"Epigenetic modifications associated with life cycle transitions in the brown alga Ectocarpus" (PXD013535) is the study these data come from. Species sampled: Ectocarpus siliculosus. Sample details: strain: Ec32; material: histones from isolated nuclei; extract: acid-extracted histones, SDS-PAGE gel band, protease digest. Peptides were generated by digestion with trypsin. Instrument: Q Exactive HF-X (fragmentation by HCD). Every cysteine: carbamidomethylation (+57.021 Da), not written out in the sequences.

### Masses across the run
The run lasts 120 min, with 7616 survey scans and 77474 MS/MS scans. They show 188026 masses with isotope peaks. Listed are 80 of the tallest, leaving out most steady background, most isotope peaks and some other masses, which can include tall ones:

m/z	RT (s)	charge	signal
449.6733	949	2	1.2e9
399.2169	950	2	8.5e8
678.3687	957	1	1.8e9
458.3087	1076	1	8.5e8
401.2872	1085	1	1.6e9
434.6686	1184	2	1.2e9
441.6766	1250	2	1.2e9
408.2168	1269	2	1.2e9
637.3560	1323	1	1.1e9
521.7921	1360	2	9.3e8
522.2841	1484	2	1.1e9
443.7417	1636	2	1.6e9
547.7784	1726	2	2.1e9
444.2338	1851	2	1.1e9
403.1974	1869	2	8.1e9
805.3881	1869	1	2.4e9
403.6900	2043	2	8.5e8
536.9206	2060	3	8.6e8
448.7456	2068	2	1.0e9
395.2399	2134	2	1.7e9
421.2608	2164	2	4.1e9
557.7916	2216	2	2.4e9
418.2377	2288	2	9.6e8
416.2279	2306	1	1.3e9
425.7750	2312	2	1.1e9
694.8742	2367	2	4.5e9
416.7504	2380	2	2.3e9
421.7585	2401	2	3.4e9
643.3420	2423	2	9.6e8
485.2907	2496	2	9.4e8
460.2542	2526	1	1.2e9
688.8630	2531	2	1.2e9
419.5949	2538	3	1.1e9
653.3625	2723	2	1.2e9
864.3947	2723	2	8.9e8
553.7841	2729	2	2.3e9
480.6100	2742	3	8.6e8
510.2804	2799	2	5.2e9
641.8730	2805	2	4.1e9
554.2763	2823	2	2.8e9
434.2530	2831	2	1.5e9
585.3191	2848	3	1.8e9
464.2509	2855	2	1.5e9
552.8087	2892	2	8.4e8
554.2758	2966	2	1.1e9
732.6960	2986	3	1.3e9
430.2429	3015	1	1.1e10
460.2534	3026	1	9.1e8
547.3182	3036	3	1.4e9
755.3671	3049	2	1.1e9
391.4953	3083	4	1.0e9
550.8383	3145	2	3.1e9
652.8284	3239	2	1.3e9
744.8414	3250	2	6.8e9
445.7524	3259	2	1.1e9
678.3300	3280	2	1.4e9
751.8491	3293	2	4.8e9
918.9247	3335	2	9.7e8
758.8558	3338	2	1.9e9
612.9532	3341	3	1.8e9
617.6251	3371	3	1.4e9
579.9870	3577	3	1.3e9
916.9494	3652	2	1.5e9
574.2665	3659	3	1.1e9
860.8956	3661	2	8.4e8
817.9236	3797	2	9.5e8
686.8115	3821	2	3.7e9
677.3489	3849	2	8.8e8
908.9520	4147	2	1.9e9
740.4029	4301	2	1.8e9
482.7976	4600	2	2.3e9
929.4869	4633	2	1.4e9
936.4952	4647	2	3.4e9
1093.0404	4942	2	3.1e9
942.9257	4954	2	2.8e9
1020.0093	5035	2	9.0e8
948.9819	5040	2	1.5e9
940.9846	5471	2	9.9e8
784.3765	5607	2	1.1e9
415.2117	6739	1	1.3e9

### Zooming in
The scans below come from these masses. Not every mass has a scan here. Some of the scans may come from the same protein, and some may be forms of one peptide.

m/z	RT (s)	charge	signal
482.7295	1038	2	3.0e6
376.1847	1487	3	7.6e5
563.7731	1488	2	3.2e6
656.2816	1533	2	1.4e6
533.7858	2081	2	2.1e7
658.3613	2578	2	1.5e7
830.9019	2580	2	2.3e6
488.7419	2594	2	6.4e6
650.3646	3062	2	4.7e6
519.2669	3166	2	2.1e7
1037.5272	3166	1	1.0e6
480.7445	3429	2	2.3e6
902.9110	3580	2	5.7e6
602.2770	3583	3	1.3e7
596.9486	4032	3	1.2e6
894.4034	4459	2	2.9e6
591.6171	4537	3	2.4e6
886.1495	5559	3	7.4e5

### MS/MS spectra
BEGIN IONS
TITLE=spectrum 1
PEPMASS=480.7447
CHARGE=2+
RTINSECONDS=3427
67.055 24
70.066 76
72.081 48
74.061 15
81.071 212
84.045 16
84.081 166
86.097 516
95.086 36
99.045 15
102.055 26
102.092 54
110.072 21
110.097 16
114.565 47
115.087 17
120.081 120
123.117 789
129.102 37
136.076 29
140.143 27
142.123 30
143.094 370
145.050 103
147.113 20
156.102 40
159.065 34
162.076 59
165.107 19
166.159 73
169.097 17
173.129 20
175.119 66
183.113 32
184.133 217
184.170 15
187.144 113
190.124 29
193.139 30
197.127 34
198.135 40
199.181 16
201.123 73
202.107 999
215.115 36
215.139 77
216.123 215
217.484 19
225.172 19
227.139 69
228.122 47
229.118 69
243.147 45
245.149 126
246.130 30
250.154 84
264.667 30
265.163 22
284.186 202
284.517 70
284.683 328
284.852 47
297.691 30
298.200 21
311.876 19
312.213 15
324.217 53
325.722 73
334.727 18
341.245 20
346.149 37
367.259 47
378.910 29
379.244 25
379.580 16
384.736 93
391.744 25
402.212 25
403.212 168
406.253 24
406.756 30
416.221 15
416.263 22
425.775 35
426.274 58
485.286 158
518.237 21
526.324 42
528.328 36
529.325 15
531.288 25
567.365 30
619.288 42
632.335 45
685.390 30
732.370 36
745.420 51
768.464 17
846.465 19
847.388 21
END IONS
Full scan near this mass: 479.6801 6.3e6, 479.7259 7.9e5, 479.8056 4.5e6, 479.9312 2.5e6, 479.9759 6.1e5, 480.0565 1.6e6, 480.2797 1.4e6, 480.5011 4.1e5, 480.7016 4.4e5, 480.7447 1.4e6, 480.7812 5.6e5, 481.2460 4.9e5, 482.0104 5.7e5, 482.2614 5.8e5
Rank 1: LDLTDPMR
Reliability: strong, 90%
Other possibilities: n/a
Protein: RHD3b, RHD3/Sey1 family GTPase involved in the ER-to-Golgi traffic (RHD3b, D7FSH8)
Identified fragments:
Imm-L/I 86.097
y3 403.212
Imm-P 70.066
a2 201.123
b2 229.118
y1 175.119
y5 619.288
y6 732.370
y7 847.388
y4 518.237
Imm-T 74.061

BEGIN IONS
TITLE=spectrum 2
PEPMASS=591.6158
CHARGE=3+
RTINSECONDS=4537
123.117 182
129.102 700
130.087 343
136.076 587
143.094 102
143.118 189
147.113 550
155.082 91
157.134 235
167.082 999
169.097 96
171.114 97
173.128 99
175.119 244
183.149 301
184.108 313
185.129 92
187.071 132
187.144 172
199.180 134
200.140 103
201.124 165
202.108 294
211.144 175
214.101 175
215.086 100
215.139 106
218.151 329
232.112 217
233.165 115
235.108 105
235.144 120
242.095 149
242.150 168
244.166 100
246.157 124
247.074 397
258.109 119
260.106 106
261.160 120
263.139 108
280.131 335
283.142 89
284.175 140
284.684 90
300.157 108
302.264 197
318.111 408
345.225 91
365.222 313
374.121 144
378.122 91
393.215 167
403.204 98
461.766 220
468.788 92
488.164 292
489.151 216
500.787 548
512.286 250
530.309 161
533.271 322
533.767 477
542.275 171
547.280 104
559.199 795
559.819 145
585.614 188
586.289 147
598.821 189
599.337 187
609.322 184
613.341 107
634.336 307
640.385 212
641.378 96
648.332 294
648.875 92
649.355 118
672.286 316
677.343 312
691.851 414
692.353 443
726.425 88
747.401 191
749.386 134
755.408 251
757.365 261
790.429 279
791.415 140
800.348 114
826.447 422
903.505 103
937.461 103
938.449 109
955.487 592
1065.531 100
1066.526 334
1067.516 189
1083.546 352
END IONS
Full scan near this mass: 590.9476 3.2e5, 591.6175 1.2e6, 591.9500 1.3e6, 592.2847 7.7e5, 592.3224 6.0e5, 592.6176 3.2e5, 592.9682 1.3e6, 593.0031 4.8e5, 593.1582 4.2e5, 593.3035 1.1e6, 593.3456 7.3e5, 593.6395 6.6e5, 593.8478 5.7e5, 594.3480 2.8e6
Rank 1: QMMDAIQEADKFFAK
Reliability: very strong, 99%
Other possibilities: n/a
Protein: RHD3b, RHD3/Sey1 family GTPase involved in the ER-to-Golgi traffic (RHD3b, D7FSH8)
Identified fragments:
b5-H2O 559.199
y1-H2O 129.102
y8 955.487
y1 147.113
y9-NH3(2+) 533.767
y12(2+)+i 692.353
y7 826.447
y12(2+) 691.851
int(MDA) 318.111
int(MD) 247.074
y9 1083.546
y1-NH3 130.087
y9-NH3 1066.526
y2 218.151
y9-H2O(2+) 533.271
b6-H2O 672.286
y3 365.222
y11(2+) 634.336
b4-H2O 488.164
y13(2+) 757.365
y6 755.408
y4 512.286
int(AI-CO) 157.134
a2 232.112
b4-NH3 489.151
y5 640.385
y10(2+) 598.821
prec-H2O(3+) 585.614
y9(2+) 542.275
int(IQ) 242.150
y2-NH3 201.124
b2-H2O 242.095
b3-NH3 374.121
int(DA) 187.071
int(QE) 258.109
b7-H2O 800.348
int(DAI) 300.157
b2 260.106
y2-H2O 200.140
y9-H2O 1065.531
int(AI) 185.129

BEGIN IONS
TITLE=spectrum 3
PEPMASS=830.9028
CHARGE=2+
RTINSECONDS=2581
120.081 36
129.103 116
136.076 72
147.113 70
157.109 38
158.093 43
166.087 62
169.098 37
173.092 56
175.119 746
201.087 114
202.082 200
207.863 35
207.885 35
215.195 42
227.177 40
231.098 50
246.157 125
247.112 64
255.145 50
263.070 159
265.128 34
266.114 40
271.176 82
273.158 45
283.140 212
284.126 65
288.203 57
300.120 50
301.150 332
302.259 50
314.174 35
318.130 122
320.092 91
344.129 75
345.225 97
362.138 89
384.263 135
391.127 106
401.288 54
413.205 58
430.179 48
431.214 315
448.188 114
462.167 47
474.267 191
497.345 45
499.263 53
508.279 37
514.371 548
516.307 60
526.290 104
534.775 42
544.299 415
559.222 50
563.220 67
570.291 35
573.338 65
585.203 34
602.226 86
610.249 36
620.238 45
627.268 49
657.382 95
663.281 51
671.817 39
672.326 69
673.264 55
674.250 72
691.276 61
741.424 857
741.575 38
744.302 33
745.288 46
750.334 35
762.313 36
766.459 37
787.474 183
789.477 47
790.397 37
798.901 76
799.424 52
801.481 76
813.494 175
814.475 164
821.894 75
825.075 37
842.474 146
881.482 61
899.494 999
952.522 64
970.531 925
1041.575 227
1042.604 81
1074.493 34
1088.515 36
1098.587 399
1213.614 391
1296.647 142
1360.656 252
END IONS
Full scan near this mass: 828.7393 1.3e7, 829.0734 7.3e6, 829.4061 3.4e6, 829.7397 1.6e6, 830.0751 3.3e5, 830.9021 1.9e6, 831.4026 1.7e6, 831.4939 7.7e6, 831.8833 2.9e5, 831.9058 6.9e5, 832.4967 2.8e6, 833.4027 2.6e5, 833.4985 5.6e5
Rank 1: NSVM[Oxidation]DGAAGTPAVEVAR
Reliability: very strong, 99%
Other possibilities: n/a
Protein: RHD3b, RHD3/Sey1 family GTPase involved in the ER-to-Golgi traffic (RHD3b, D7FSH8)
Identified fragments:
y9 899.494
y10 970.531
y7 741.424
y1 175.119
y12 1098.587
y13 1213.614
b3 301.150
y14 1360.656
y11 1041.575
b3-H2O 283.140
b2 202.082
y4 474.267
int(M[Oxidation]D) 263.070
y8 842.474
y14-CH4SO 1296.647
y2 246.157
b4 448.188
int(M[Oxidation]DGA) 391.127
y3 345.225
int(M[Oxidation]DG) 320.092
int(VM[Oxidation]D) 362.138
b6-H2O 602.226
prec-CH4SO(2+) 798.901
prec-H2O(2+) 821.894
b7-NH3 674.250
y14-NH3(2+) 672.326
b5 563.220
b3-NH3 284.126
y5 573.338
y10-H2O 952.522
int(VM[Oxidation]) 247.112
y9-H2O 881.482
b7 691.276
b7-H2O 673.264
a7 663.281
b4-H2O 430.179
b8-NH3 745.288
b6 620.238
a3 273.158
y1-NH3 158.093
y14-H2O(2+) 671.817
y1-H2O 157.109
int(PA) 169.098
b8 762.313
b8-H2O 744.302

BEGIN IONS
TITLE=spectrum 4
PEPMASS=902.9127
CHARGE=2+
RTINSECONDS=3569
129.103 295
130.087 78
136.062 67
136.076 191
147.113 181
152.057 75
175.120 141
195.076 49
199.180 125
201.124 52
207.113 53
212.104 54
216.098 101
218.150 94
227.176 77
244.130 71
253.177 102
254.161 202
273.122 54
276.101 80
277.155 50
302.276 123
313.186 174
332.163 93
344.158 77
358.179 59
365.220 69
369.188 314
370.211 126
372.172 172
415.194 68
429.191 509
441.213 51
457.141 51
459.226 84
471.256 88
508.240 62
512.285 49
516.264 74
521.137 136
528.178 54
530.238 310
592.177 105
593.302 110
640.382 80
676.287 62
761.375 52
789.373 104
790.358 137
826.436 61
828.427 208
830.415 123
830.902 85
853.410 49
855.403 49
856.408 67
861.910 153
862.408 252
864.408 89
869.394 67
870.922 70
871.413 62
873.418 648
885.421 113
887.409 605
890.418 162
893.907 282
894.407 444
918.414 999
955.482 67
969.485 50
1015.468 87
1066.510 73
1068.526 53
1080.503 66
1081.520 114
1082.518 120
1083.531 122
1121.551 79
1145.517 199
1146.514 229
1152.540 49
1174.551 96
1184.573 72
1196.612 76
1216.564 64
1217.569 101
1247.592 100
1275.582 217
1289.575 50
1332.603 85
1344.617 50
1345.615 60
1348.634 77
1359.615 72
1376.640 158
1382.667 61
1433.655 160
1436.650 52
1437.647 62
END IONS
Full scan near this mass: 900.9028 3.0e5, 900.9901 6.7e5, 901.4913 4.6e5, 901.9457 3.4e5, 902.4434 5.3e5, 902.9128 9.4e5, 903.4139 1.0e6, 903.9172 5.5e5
Against scan 2, the neutral mass is about 31.99 Da heavier. Shared peaks include scan 2's y1, y2, y3, y4, y5, y7, y8 and y9.
Rank 1: QM[Oxidation]M[Oxidation]DAIQEADKFFAK
Reliability: very strong, 99%
Other possibilities: n/a
Protein: RHD3b, RHD3/Sey1 family GTPase involved in the ER-to-Golgi traffic (RHD3b, D7FSH8)
Identified fragments:
prec-NH3(2+) 894.407
y1-H2O 129.103
prec-H2O(2+) 893.907
y1 147.113
b4-NH3 521.137
y9 1083.531
b5-NH3 592.177
y2 218.150
y5 640.382
b2 276.101
y1-NH3 130.087
y10 1196.612
y9-NH3 1066.510
y3 365.220
y8 955.482
y12 1382.667
y7 826.436
b2-CH4SO 212.104
y2-NH3 201.124
y4 512.285

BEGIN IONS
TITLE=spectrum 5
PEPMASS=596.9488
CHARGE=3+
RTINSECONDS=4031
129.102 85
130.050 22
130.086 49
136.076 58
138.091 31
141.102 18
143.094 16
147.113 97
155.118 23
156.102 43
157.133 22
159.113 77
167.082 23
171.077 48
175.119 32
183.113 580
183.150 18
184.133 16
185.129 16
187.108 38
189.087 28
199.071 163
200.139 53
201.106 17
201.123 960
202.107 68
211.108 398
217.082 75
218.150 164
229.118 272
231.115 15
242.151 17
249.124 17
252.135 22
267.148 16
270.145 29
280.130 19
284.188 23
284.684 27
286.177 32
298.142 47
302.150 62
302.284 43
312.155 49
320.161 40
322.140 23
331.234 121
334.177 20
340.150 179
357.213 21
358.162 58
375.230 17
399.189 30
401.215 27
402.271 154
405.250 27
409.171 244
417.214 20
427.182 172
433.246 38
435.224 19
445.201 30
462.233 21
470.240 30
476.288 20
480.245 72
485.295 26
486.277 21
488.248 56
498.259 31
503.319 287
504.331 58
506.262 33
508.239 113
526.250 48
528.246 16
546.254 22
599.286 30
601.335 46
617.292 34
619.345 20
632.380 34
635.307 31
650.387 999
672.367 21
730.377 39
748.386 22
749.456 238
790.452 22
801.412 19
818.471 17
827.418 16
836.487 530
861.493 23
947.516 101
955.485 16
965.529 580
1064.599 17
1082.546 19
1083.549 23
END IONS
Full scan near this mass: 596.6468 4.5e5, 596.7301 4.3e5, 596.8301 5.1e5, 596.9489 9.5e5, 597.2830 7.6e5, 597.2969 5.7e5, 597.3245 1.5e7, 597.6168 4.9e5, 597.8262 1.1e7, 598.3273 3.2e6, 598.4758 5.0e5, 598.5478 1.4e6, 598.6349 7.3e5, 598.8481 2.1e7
Against scan 4, the neutral mass is about 15.99 Da lighter. Recurring here: scan 4's y1, y2, y8 and y9.
Rank 1: QMM[Oxidation]DAIQEADKFFAK
Reliability: moderate, 65%
Other possibilities: QM[Oxidation]MDAIQEADKFFAK (very weak, 25%)
Protein: RHD3b, RHD3/Sey1 family GTPase involved in the ER-to-Golgi traffic (RHD3b, D7FSH8)
Identified fragments (best match):
y2-NH3 201.123
y3(2+) 183.113
y2 218.150
y1 147.113
y1-H2O 129.102
y2-H2O 200.139
y1-NH3 130.086
y9 1083.549
int(ADKF) 462.233
y8 955.485
Likely co-fragmented peptide: EVESVFTALAK/2 at m/z 597.32, with b2 229.118, y3 331.234, b3 358.162, y4 402.271, y5 503.319, y6 650.387, y7 749.456, y8 836.487, y9 965.529, y10 1064.599

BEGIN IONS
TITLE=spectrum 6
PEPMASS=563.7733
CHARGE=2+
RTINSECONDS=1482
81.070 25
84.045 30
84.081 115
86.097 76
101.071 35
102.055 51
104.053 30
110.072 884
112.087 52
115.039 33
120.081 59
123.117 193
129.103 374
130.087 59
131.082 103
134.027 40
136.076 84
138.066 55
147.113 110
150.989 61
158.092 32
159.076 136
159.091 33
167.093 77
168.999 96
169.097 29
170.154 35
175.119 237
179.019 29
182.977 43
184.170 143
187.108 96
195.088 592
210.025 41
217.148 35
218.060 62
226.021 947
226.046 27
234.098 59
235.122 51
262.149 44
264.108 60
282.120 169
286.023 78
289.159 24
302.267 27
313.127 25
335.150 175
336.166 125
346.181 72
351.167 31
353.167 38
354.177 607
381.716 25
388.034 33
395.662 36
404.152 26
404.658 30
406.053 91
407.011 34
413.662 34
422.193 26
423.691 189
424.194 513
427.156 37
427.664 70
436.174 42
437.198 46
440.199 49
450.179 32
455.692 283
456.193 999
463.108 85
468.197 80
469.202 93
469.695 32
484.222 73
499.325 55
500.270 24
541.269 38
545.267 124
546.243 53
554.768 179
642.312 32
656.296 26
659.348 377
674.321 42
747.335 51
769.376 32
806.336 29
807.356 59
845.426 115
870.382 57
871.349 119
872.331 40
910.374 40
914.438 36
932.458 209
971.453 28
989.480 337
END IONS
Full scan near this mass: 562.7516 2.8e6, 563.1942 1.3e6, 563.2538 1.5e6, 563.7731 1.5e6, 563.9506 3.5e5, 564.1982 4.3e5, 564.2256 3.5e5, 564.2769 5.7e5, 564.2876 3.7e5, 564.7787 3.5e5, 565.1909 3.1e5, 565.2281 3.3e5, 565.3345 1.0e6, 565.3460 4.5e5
Rank 1: HGSWPSNSVR
Reliability: very strong, 99%
Other possibilities: n/a
Protein: RHD3b, RHD3/Sey1 family GTPase involved in the ER-to-Golgi traffic (RHD3b, D7FSH8)
Identified fragments:
Imm-H 110.072
b2 195.088
y6 659.348
y9 989.480
y1 175.119
y8 932.458
prec-H2O(2+) 554.768
b3 282.120
y5-NH3 545.267
y7 845.426
b4 468.197
a2 167.093
b3-H2O 264.108
Imm-R-NH3 112.087
Imm-W 159.091
y1-NH3 158.092

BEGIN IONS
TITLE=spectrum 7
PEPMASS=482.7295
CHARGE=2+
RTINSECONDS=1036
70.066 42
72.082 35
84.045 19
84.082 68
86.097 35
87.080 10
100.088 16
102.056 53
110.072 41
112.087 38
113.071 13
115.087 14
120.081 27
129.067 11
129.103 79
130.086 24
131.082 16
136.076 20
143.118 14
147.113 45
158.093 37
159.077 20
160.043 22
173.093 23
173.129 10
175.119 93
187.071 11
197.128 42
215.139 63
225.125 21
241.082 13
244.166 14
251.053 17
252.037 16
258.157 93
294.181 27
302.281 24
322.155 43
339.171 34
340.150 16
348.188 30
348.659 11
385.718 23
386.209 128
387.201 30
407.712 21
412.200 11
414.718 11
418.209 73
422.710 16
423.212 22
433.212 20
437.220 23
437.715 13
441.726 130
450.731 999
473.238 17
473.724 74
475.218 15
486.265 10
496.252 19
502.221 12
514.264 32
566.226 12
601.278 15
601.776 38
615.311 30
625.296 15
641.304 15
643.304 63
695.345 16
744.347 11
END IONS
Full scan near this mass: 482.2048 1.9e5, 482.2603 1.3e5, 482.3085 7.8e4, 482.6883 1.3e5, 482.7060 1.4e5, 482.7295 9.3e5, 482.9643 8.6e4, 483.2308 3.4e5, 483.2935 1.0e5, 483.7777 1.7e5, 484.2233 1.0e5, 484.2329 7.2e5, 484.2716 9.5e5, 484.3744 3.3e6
Rank 1: ELRDEM[Oxidation]R
Reliability: very strong, 99%
Other possibilities: n/a
Protein: RHD3b, RHD3/Sey1 family GTPase involved in the ER-to-Golgi traffic (RHD3b, D7FSH8)
Identified fragments:
prec-CH4SO(2+) 450.731
y6-CH4SO(2+) 386.209
y2-CH4SO 258.157
y1 175.119
prec-H2O(2+) 473.724
y6(2+) 418.209
b5 643.304
a2 215.139
a1 102.056
y2 322.155
Imm-R-NH3 112.087
y1-NH3 158.093
Imm-L/I 86.097
b4 514.264
a5 615.311
y3-CH4SO 387.201
b2-H2O 225.125
Imm-E-H2O 84.045
b4-H2O 496.252
b5-H2O 625.296
y4 566.226
a4 486.265

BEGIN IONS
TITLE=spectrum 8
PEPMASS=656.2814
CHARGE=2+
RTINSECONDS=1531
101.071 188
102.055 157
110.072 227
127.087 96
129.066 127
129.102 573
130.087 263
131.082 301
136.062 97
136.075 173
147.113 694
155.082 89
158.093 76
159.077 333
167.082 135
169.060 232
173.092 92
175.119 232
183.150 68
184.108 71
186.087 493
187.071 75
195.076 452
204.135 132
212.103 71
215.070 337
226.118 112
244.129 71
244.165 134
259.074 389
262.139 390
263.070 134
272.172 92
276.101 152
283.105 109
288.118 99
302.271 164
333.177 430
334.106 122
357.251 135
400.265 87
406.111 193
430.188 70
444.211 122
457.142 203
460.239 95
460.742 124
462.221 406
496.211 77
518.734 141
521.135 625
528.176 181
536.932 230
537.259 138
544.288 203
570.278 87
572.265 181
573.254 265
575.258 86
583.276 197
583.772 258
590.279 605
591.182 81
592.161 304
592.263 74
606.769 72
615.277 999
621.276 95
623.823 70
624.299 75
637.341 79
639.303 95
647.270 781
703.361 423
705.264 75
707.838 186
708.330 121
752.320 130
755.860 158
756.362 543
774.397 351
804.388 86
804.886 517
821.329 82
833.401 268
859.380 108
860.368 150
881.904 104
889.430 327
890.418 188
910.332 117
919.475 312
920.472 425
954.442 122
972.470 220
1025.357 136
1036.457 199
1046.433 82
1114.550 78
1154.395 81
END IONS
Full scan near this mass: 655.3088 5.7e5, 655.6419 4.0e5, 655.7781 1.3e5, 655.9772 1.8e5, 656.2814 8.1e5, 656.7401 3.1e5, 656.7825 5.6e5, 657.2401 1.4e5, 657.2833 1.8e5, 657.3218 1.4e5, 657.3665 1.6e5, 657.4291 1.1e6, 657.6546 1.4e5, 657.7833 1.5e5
Against scan 4, the neutral mass is about 493.26 Da lighter. Recurring here: that scan's b2 and y1. Shifted by that mass: that scan's y7 to 333.177 (y3 here), y8 to 462.221 (y4 here), y9 to 590.279 (y5 here), y10 to 703.361 (y6 here).
Rank 1: QM[Oxidation]M[Oxidation]DAIQEADK
Reliability: very strong, 99%
Other possibilities: n/a
Protein: RHD3b, RHD3/Sey1 family GTPase involved in the ER-to-Golgi traffic (RHD3b, D7FSH8)
Identified fragments:
prec-H2O(2+) 647.270
y1 147.113
b4-NH3 521.135
y5 590.279
y1-H2O 129.102
y3 333.177
y6 703.361
y4 462.221
y2 262.139
b2-NH3 259.074
y7 774.397
y8 889.430
y5-NH3 573.254
y1-NH3 130.087
y9 1036.457
b3-NH3 406.111
a1 101.071
y5-H2O 572.265
Imm-E 102.055
b2 276.101
y9(2+) 518.734
y4-H2O 444.211
int(M[Oxidation]DA) 334.106
b5-H2O 591.182
b6-NH3 705.264
y2-H2O 244.129
b2-CH4SO 212.103

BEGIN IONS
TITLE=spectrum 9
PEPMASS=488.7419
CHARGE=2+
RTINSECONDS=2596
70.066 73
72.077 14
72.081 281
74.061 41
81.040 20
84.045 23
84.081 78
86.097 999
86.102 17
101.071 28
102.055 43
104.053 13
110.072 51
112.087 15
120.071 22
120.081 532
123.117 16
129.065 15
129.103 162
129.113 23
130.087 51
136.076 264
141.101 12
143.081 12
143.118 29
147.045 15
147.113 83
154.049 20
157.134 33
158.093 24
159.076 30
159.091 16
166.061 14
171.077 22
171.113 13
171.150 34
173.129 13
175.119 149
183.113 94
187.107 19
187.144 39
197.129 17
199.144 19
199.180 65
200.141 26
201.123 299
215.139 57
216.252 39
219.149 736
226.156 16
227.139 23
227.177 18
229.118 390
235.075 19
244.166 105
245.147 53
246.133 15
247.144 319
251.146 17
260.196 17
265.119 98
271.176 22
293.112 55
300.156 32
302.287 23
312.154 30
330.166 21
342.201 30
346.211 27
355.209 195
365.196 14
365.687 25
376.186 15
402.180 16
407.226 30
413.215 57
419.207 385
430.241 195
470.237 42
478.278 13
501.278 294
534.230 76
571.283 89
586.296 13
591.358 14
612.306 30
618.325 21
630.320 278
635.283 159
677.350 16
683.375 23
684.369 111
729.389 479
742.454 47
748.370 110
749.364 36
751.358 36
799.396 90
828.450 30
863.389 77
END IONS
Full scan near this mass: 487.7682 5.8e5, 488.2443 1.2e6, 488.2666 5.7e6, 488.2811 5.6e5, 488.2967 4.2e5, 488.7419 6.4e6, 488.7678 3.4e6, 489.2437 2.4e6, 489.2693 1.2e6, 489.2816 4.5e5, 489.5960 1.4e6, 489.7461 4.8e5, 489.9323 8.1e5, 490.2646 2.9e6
Compared with scan 1, this peptide measures about 15.99 Da heavier. Shared peaks include that scan's b2 and y1. Moved by the same mass: that scan's y3 to 419.207, y4 to 534.230, y5 to 635.283, y6 to 748.370, y7 to 863.389.
Rank 1: LDLTDPM[Oxidation]R
Reliability: very strong, 99%
Other possibilities: n/a
Protein: RHD3b, RHD3/Sey1 family GTPase involved in the ER-to-Golgi traffic (RHD3b, D7FSH8)
Identified fragments:
Imm-L/I 86.097
b2 229.118
y3 419.207
a2 201.123
y3-CH4SO 355.209
y5 635.283
y1 175.119
y6-CH4SO 684.369
y6 748.370
y7-CH4SO 799.396
y5-CH4SO 571.283
y7 863.389
y4 534.230
Imm-P 70.066
y4-CH4SO 470.237
Imm-T 74.061
int(DLT-H2O) 312.154
b3 342.201
y6-H2O(2+) 365.687
y1-NH3 158.093
Imm-R 129.113
int(DLT) 330.166
y3-NH3 402.180
Imm-R-NH3 112.087
Imm-M 104.053
Likely co-fragmented peptide: FVVEAPSAR/2 at m/z 488.27, with b2 247.144, b3 346.211, y4 430.241, y5 501.278, y6 630.320, y7 729.389

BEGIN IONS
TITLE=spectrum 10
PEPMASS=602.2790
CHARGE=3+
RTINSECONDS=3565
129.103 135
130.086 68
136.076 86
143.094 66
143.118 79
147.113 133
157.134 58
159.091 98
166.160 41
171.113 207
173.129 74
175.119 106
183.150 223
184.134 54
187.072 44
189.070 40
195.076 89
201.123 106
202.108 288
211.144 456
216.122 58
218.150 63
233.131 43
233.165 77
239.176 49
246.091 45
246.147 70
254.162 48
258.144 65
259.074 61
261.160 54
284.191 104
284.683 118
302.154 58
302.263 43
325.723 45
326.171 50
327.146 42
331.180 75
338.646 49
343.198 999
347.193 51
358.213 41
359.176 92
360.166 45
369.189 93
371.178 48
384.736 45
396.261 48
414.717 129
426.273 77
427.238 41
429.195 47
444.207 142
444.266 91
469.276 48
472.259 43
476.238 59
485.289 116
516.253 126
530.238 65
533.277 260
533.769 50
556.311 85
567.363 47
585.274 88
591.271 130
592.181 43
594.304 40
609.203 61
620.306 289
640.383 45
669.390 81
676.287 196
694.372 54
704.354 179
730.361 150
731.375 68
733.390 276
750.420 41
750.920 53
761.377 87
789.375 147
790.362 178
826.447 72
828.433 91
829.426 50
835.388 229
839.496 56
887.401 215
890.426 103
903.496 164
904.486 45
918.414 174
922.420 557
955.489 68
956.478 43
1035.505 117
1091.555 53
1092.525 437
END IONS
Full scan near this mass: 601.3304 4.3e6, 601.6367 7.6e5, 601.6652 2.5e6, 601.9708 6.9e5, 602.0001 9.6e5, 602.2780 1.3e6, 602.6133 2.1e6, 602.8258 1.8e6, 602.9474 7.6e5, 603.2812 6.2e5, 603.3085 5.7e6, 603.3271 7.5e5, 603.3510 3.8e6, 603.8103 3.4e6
The same neutral mass as scan 4, at another charge and at about the same time. Recurring here: scan 4's y1, y2, y5, y7 and y8.
Rank 1: QM[Oxidation]M[Oxidation]DAIQEADKFFAK
Reliability: strong, 90%
Other possibilities: n/a
Protein: RHD3b, RHD3/Sey1 family GTPase involved in the ER-to-Golgi traffic (RHD3b, D7FSH8)
Identified fragments:
y9-H2O(2+) 533.277
y1-H2O 129.103
y1 147.113
y2-NH3 201.123
y7 826.447
y8 955.489
y1-NH3 130.086
y2 218.150
b2-NH3 259.074
b5 609.203
y9-NH3(2+) 533.769
y5 640.383
b5-NH3 592.181
Likely co-fragmented peptide: LGMGLLSPAM[Oxidation]AK/2 at m/z 602.83, with b2 171.113, b3 302.154, b4 359.176, b5 472.259, y6 620.306, y7 733.390, y9 903.496, y11 1091.555

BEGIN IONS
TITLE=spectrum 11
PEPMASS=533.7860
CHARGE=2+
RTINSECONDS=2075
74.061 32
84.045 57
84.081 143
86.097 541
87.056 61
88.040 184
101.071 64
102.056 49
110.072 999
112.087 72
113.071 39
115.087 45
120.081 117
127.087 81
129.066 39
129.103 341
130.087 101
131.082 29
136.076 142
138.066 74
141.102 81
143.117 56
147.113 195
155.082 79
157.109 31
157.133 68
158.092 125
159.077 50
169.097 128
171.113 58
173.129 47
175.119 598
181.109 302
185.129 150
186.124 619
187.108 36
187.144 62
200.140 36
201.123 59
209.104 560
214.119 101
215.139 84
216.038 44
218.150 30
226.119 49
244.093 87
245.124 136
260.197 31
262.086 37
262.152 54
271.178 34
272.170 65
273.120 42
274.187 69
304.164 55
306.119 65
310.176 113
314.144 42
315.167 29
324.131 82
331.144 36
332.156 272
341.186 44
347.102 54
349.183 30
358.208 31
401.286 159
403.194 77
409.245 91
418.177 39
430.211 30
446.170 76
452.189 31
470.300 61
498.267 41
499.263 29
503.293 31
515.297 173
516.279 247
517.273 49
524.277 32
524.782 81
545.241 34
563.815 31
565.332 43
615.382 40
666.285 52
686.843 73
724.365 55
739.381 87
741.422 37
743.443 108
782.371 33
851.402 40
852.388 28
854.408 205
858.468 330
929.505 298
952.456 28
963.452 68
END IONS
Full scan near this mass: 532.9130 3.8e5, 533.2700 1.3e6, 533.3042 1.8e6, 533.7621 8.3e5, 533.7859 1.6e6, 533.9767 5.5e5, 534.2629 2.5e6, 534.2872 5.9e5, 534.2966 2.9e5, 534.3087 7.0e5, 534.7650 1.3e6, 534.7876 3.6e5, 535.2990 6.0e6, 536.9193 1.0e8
Rank 1: HADQVDLLR
Reliability: very strong, 99%
Other possibilities: n/a
Protein: RHD3b, RHD3/Sey1 family GTPase involved in the ER-to-Golgi traffic (RHD3b, D7FSH8)
Identified fragments:
Imm-H 110.072
y1 175.119
b2 209.104
Imm-L/I 86.097
y7 858.468
a2 181.109
y8 929.505
Imm-D 88.040
y3 401.286
y1-NH3 158.092
y6 743.443
b3 324.131
prec-H2O(2+) 524.782
Imm-R-NH3 112.087
b3-H2O 306.119
Imm-Q 101.071
Imm-Q-NH3 84.045
b6 666.285
y5 615.382
y2-NH3 271.178
b4 452.189
y1-H2O 157.109

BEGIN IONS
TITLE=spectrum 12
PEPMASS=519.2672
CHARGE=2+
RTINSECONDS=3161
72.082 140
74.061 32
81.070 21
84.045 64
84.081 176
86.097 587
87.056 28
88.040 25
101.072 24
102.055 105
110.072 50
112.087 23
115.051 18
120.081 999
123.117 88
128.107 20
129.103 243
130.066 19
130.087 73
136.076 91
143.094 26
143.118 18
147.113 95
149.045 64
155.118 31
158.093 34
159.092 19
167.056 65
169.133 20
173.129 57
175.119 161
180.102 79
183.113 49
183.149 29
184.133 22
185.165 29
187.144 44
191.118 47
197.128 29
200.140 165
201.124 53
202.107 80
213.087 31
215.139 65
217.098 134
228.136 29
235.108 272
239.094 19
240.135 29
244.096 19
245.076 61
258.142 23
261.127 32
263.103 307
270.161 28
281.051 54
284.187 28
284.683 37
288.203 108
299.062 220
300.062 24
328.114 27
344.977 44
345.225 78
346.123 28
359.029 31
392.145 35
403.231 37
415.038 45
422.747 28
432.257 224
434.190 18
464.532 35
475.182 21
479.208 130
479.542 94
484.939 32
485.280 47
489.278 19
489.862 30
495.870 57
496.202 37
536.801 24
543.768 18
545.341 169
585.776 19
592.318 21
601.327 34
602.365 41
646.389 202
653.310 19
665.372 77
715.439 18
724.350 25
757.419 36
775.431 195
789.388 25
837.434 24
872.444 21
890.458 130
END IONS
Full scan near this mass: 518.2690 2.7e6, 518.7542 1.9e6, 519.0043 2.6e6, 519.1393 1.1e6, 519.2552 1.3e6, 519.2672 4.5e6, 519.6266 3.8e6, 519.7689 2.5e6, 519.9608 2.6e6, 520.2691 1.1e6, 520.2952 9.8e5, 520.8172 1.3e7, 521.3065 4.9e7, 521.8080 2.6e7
Rank 1: FDETLSGLR
Reliability: very strong, 99%
Other possibilities: n/a
Protein: RHD3b, RHD3/Sey1 family GTPase involved in the ER-to-Golgi traffic (RHD3b, D7FSH8)
Identified fragments:
Imm-F 120.081
Imm-L/I 86.097
b2 263.103
a2 235.108
y4 432.257
y6 646.389
y7 775.431
y5 545.341
y1 175.119
y8 890.458
y2 288.203
Imm-E 102.055
y3 345.225
int(TL) 215.139
Imm-E-H2O 84.045
int(DE) 245.076
int(LS-CO) 173.129
int(LS) 201.124
int(LS-H2O) 183.113
int(TL-CO) 187.144
y7-H2O 757.419
b3 392.145
y1-NH3 158.093
Imm-T 74.061
int(TL-H2O) 197.128
int(DET) 346.123
int(DET-H2O) 328.114
Imm-D 88.040
Imm-R-NH3 112.087
b4-H2O 475.182
y8-H2O 872.444

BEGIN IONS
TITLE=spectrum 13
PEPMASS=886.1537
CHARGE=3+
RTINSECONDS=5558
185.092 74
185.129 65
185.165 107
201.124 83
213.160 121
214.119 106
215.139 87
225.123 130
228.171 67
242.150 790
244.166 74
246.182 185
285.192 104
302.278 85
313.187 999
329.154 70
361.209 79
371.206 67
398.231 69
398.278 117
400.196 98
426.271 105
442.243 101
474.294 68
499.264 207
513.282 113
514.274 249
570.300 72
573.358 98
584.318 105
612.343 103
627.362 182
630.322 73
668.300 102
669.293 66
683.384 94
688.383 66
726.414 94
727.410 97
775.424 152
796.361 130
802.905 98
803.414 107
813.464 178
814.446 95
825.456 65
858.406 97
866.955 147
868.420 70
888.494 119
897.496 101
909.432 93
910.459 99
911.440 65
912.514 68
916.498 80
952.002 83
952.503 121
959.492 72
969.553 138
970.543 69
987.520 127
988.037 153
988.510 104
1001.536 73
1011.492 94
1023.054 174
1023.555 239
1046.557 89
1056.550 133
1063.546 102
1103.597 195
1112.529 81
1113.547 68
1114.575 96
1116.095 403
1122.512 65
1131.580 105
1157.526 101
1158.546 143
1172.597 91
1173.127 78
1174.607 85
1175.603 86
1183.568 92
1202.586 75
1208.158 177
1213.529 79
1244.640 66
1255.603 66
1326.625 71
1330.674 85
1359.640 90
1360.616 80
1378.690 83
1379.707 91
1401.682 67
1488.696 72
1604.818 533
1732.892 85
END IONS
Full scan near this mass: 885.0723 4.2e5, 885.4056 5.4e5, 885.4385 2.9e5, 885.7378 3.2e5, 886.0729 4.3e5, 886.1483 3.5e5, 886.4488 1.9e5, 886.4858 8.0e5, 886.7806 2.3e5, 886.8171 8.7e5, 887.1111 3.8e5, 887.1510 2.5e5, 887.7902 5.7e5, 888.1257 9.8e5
Rank 1: LQAIWAAAVKPEGFAGSALSDVLDVK
Reliability: very strong, 99%
Other possibilities: n/a
Protein: RHD3b, RHD3/Sey1 family GTPase involved in the ER-to-Golgi traffic (RHD3b, D7FSH8)
Identified fragments:
b3 313.187
b2 242.150
y16 1604.818
y22(2+) 1116.095
y21(2+)+i 1023.555
int(QAIW) 499.264
y11 1103.597
y2 246.182
y24(2+) 1208.158
y21(2+) 1023.054
y7 775.424
y17(2+) 866.955
b2-NH3 225.123
y20(2+) 987.520
int(VL) 213.160
y19(2+)+i 952.503
y8 888.494
a4 398.278
int(VL-CO) 185.165
int(AAA) 214.119
b4 426.271
a3 285.192
b5 612.343
int(AIWA) 442.243
int(WAAA) 400.196
y5 573.358
y16(2+) 802.905
b6 683.384
y10 1046.557
y17 1732.892
y19(2+) 952.002
int(LS) 201.124
y18(2+) 916.498
y3 361.209
y4 474.294
int(AIW) 371.206
y2-H2O 228.171
y6 688.383
b8 825.456
int(AI) 185.129

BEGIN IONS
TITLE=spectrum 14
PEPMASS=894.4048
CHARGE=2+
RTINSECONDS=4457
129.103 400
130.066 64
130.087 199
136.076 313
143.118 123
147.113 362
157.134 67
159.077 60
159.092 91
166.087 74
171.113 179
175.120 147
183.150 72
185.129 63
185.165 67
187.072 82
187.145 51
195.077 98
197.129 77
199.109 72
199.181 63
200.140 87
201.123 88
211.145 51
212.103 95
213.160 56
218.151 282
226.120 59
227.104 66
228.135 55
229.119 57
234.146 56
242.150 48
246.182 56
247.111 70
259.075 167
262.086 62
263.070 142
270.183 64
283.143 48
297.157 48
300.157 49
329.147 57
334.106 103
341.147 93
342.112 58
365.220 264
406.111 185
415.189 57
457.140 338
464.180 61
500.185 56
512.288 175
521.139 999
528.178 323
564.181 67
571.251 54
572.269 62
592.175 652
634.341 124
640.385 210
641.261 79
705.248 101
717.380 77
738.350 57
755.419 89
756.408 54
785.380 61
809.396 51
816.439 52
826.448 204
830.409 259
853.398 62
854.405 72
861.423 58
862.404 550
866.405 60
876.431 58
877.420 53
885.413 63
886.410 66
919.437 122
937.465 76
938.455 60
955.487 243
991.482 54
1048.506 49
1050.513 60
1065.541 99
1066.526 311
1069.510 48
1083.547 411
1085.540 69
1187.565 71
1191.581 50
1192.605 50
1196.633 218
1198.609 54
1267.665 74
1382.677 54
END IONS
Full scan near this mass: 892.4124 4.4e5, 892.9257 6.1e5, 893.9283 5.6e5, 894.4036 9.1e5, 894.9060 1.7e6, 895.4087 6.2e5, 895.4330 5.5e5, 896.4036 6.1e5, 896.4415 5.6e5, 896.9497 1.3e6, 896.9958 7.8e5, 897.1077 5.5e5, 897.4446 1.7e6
Against scan 4, the neutral mass is about 17.02 Da lighter. Recurring here: that scan's y2, y3, y4, y5, y7, y8, y9 and y10.
Rank 1: [Gln->pyro-Glu]-QM[Oxidation]M[Oxidation]DAIQEADKFFAK
Reliability: very strong, 99%
Other possibilities: n/a
Protein: RHD3b, RHD3/Sey1 family GTPase involved in the ER-to-Golgi traffic (RHD3b, D7FSH8)
Identified fragments:
b4 521.139
b5 592.175
prec-CH4SO(2+) 862.404
y9 1083.547
y1-H2O 129.103
y1 147.113
b4-CH4SO 457.140
b5-CH4SO 528.178
y9-NH3 1066.526
y2 218.151
y3 365.220
y8 955.487
y10 1196.633
y5 640.385
y7 826.448
y1-NH3 130.087
b3 406.111
y4 512.288
b2 259.075
int(M[Oxidation]D) 263.070
y11(2+) 634.341
int(M[Oxidation]DA) 334.106
y9-H2O 1065.541
b2-CH4SO 195.077
y6 755.419
y2-NH3 201.123
y2-H2O 200.140
int(DA) 187.072
b6-CH4SO 641.261
y11 1267.665
int(AI-CO) 157.134
a5 564.181
int(AI) 185.129
y8-NH3 938.455
int(DA-CO) 159.077
b3-CH4SO 342.112
int(QEA) 329.147
int(DAI) 300.157
int(IQ) 242.150

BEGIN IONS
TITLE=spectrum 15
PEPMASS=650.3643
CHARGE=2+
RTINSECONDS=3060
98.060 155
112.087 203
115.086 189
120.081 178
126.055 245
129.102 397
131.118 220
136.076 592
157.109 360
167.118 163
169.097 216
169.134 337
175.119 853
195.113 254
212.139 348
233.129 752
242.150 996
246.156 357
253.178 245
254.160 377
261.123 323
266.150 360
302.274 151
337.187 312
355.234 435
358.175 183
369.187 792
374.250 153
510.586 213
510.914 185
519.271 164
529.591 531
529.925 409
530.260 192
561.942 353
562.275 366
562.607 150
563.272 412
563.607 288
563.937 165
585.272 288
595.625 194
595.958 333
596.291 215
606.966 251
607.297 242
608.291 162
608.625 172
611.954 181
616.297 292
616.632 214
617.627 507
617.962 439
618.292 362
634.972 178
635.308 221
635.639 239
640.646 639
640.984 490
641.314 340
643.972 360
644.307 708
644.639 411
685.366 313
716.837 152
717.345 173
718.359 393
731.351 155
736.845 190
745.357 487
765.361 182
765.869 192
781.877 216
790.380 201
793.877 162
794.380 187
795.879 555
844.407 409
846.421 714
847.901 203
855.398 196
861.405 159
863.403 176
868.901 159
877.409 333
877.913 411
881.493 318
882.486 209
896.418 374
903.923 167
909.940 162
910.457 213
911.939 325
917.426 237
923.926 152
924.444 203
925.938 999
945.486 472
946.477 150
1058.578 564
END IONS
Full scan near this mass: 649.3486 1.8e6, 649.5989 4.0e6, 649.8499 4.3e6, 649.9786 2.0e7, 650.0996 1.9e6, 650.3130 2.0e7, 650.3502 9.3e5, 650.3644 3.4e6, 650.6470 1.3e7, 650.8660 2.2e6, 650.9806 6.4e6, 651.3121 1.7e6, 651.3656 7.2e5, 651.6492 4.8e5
Rank 1: LQLVQAQGGMVR
Reliability: strong, 90%
Other possibilities: n/a
Protein: RHD3b, RHD3/Sey1 family GTPase involved in the ER-to-Golgi traffic (RHD3b, D7FSH8)
Identified fragments:
b2 242.150
y1 175.119
y8 846.421
y10 1058.578
y9 945.486
b3 355.234
y7 718.359
y1-H2O 157.109
Imm-R-NH3 112.087
y5 519.271

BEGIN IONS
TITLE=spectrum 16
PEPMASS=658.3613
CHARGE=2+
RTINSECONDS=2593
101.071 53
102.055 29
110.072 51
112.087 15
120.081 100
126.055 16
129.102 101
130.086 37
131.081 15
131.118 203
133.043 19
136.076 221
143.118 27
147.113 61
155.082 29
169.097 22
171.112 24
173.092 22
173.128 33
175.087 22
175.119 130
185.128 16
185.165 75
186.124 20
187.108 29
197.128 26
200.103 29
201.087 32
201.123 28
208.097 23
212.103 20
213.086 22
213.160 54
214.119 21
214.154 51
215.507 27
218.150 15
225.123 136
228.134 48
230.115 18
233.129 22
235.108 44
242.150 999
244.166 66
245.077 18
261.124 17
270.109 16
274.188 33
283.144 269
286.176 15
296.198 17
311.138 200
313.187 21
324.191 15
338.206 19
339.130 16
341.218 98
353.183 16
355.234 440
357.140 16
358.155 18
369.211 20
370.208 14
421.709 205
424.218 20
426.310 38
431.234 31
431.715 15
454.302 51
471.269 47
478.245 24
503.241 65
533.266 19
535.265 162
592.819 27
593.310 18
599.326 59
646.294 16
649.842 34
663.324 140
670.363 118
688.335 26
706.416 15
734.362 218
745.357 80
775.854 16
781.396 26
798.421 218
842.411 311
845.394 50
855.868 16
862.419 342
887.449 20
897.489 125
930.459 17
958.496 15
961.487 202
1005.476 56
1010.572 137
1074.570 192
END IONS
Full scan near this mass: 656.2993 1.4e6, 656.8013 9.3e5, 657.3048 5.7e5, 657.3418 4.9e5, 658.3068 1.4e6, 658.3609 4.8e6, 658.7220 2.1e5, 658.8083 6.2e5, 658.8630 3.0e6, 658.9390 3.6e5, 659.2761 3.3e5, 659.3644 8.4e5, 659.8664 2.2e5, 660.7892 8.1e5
Relative to scan 15, the neutral mass is about 15.99 Da heavier. Recurring here: scan 15's b2, b3 and y1. Shifted by that mass: that scan's y5 to 535.265, y7 to 734.362, y8 to 862.419, y9 to 961.487, y10 to 1074.570.
Rank 1: LQLVQAQGGM[Oxidation]VR
Reliability: very strong, 99%
Other possibilities: n/a
Protein: RHD3b, RHD3/Sey1 family GTPase involved in the ER-to-Golgi traffic (RHD3b, D7FSH8)
Identified fragments:
b2 242.150
b3 355.234
y8 862.419
y7 734.362
y8-CH4SO 798.421
y9 961.487
y10 1074.570
y5 535.265
y6 663.324
y10-CH4SO 1010.572
b2-NH3 225.123
y1 175.119
y9-CH4SO 897.489
y7-CH4SO 670.363
int(QLV) 341.218
int(LV-CO) 185.165
y6-CH4SO 599.326
int(LV) 213.160
Imm-Q 101.071
a2 214.154
b4 454.302
y8-NH3 845.394
int(VQ) 228.134
y5-CH4SO 471.269
a4 426.310
prec-NH3(2+) 649.842
y2 274.188
int(QA) 200.103
y4 478.245
b3-NH3 338.206
y11-NH3(2+) 593.310
y6-NH3 646.294
y8(2+) 431.715
Imm-R-NH3 112.087
Likely co-fragmented peptide: FYYPGGAEGAQR/2 at m/z 658.31, with b2 311.138, y4 431.234, y7 688.335, y8 745.357, y9 842.411, y10 1005.476

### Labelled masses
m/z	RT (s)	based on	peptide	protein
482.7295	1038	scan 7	ELRDEM[Oxidation]R	RHD3b
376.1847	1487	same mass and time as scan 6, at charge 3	HGSWPSNSVR	RHD3b
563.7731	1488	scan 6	HGSWPSNSVR	RHD3b
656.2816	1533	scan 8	QM[Oxidation]M[Oxidation]DAIQEADK	RHD3b
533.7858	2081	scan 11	HADQVDLLR	RHD3b
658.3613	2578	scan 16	LQLVQAQGGM[Oxidation]VR	RHD3b
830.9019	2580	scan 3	NSVM[Oxidation]DGAAGTPAVEVAR	RHD3b
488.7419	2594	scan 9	LDLTDPM[Oxidation]R	RHD3b
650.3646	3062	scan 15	LQLVQAQGGMVR	RHD3b
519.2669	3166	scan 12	FDETLSGLR	RHD3b
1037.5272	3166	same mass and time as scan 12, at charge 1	FDETLSGLR	RHD3b
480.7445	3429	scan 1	LDLTDPMR	RHD3b
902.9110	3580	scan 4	QM[Oxidation]M[Oxidation]DAIQEADKFFAK	RHD3b
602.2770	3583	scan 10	QM[Oxidation]M[Oxidation]DAIQEADKFFAK	RHD3b
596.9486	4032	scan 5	QMM[Oxidation]DAIQEADKFFAK (site uncertain)	RHD3b
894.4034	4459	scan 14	[Gln->pyro-Glu]-QM[Oxidation]M[Oxidation]DAIQEADKFFAK	RHD3b
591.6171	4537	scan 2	QMMDAIQEADKFFAK	RHD3b
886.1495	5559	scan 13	LQAIWAAAVKPEGFAGSALSDVLDVK	RHD3b

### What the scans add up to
- Scans 1, 2, 3, 4, 5, 6, 7, 8, 9, 10, 11, 12, 13, 14, 15 and 16: 10 peptides of RHD3b, RHD3/Sey1 family GTPase involved in the ER-to-Golgi traffic (RHD3b, D7FSH8). These scans cover residues 188-213, 236-252, 356-364, 371-379, 387-401, 410-419, 421-427, 434-445 and 473-480 of its 565 residues.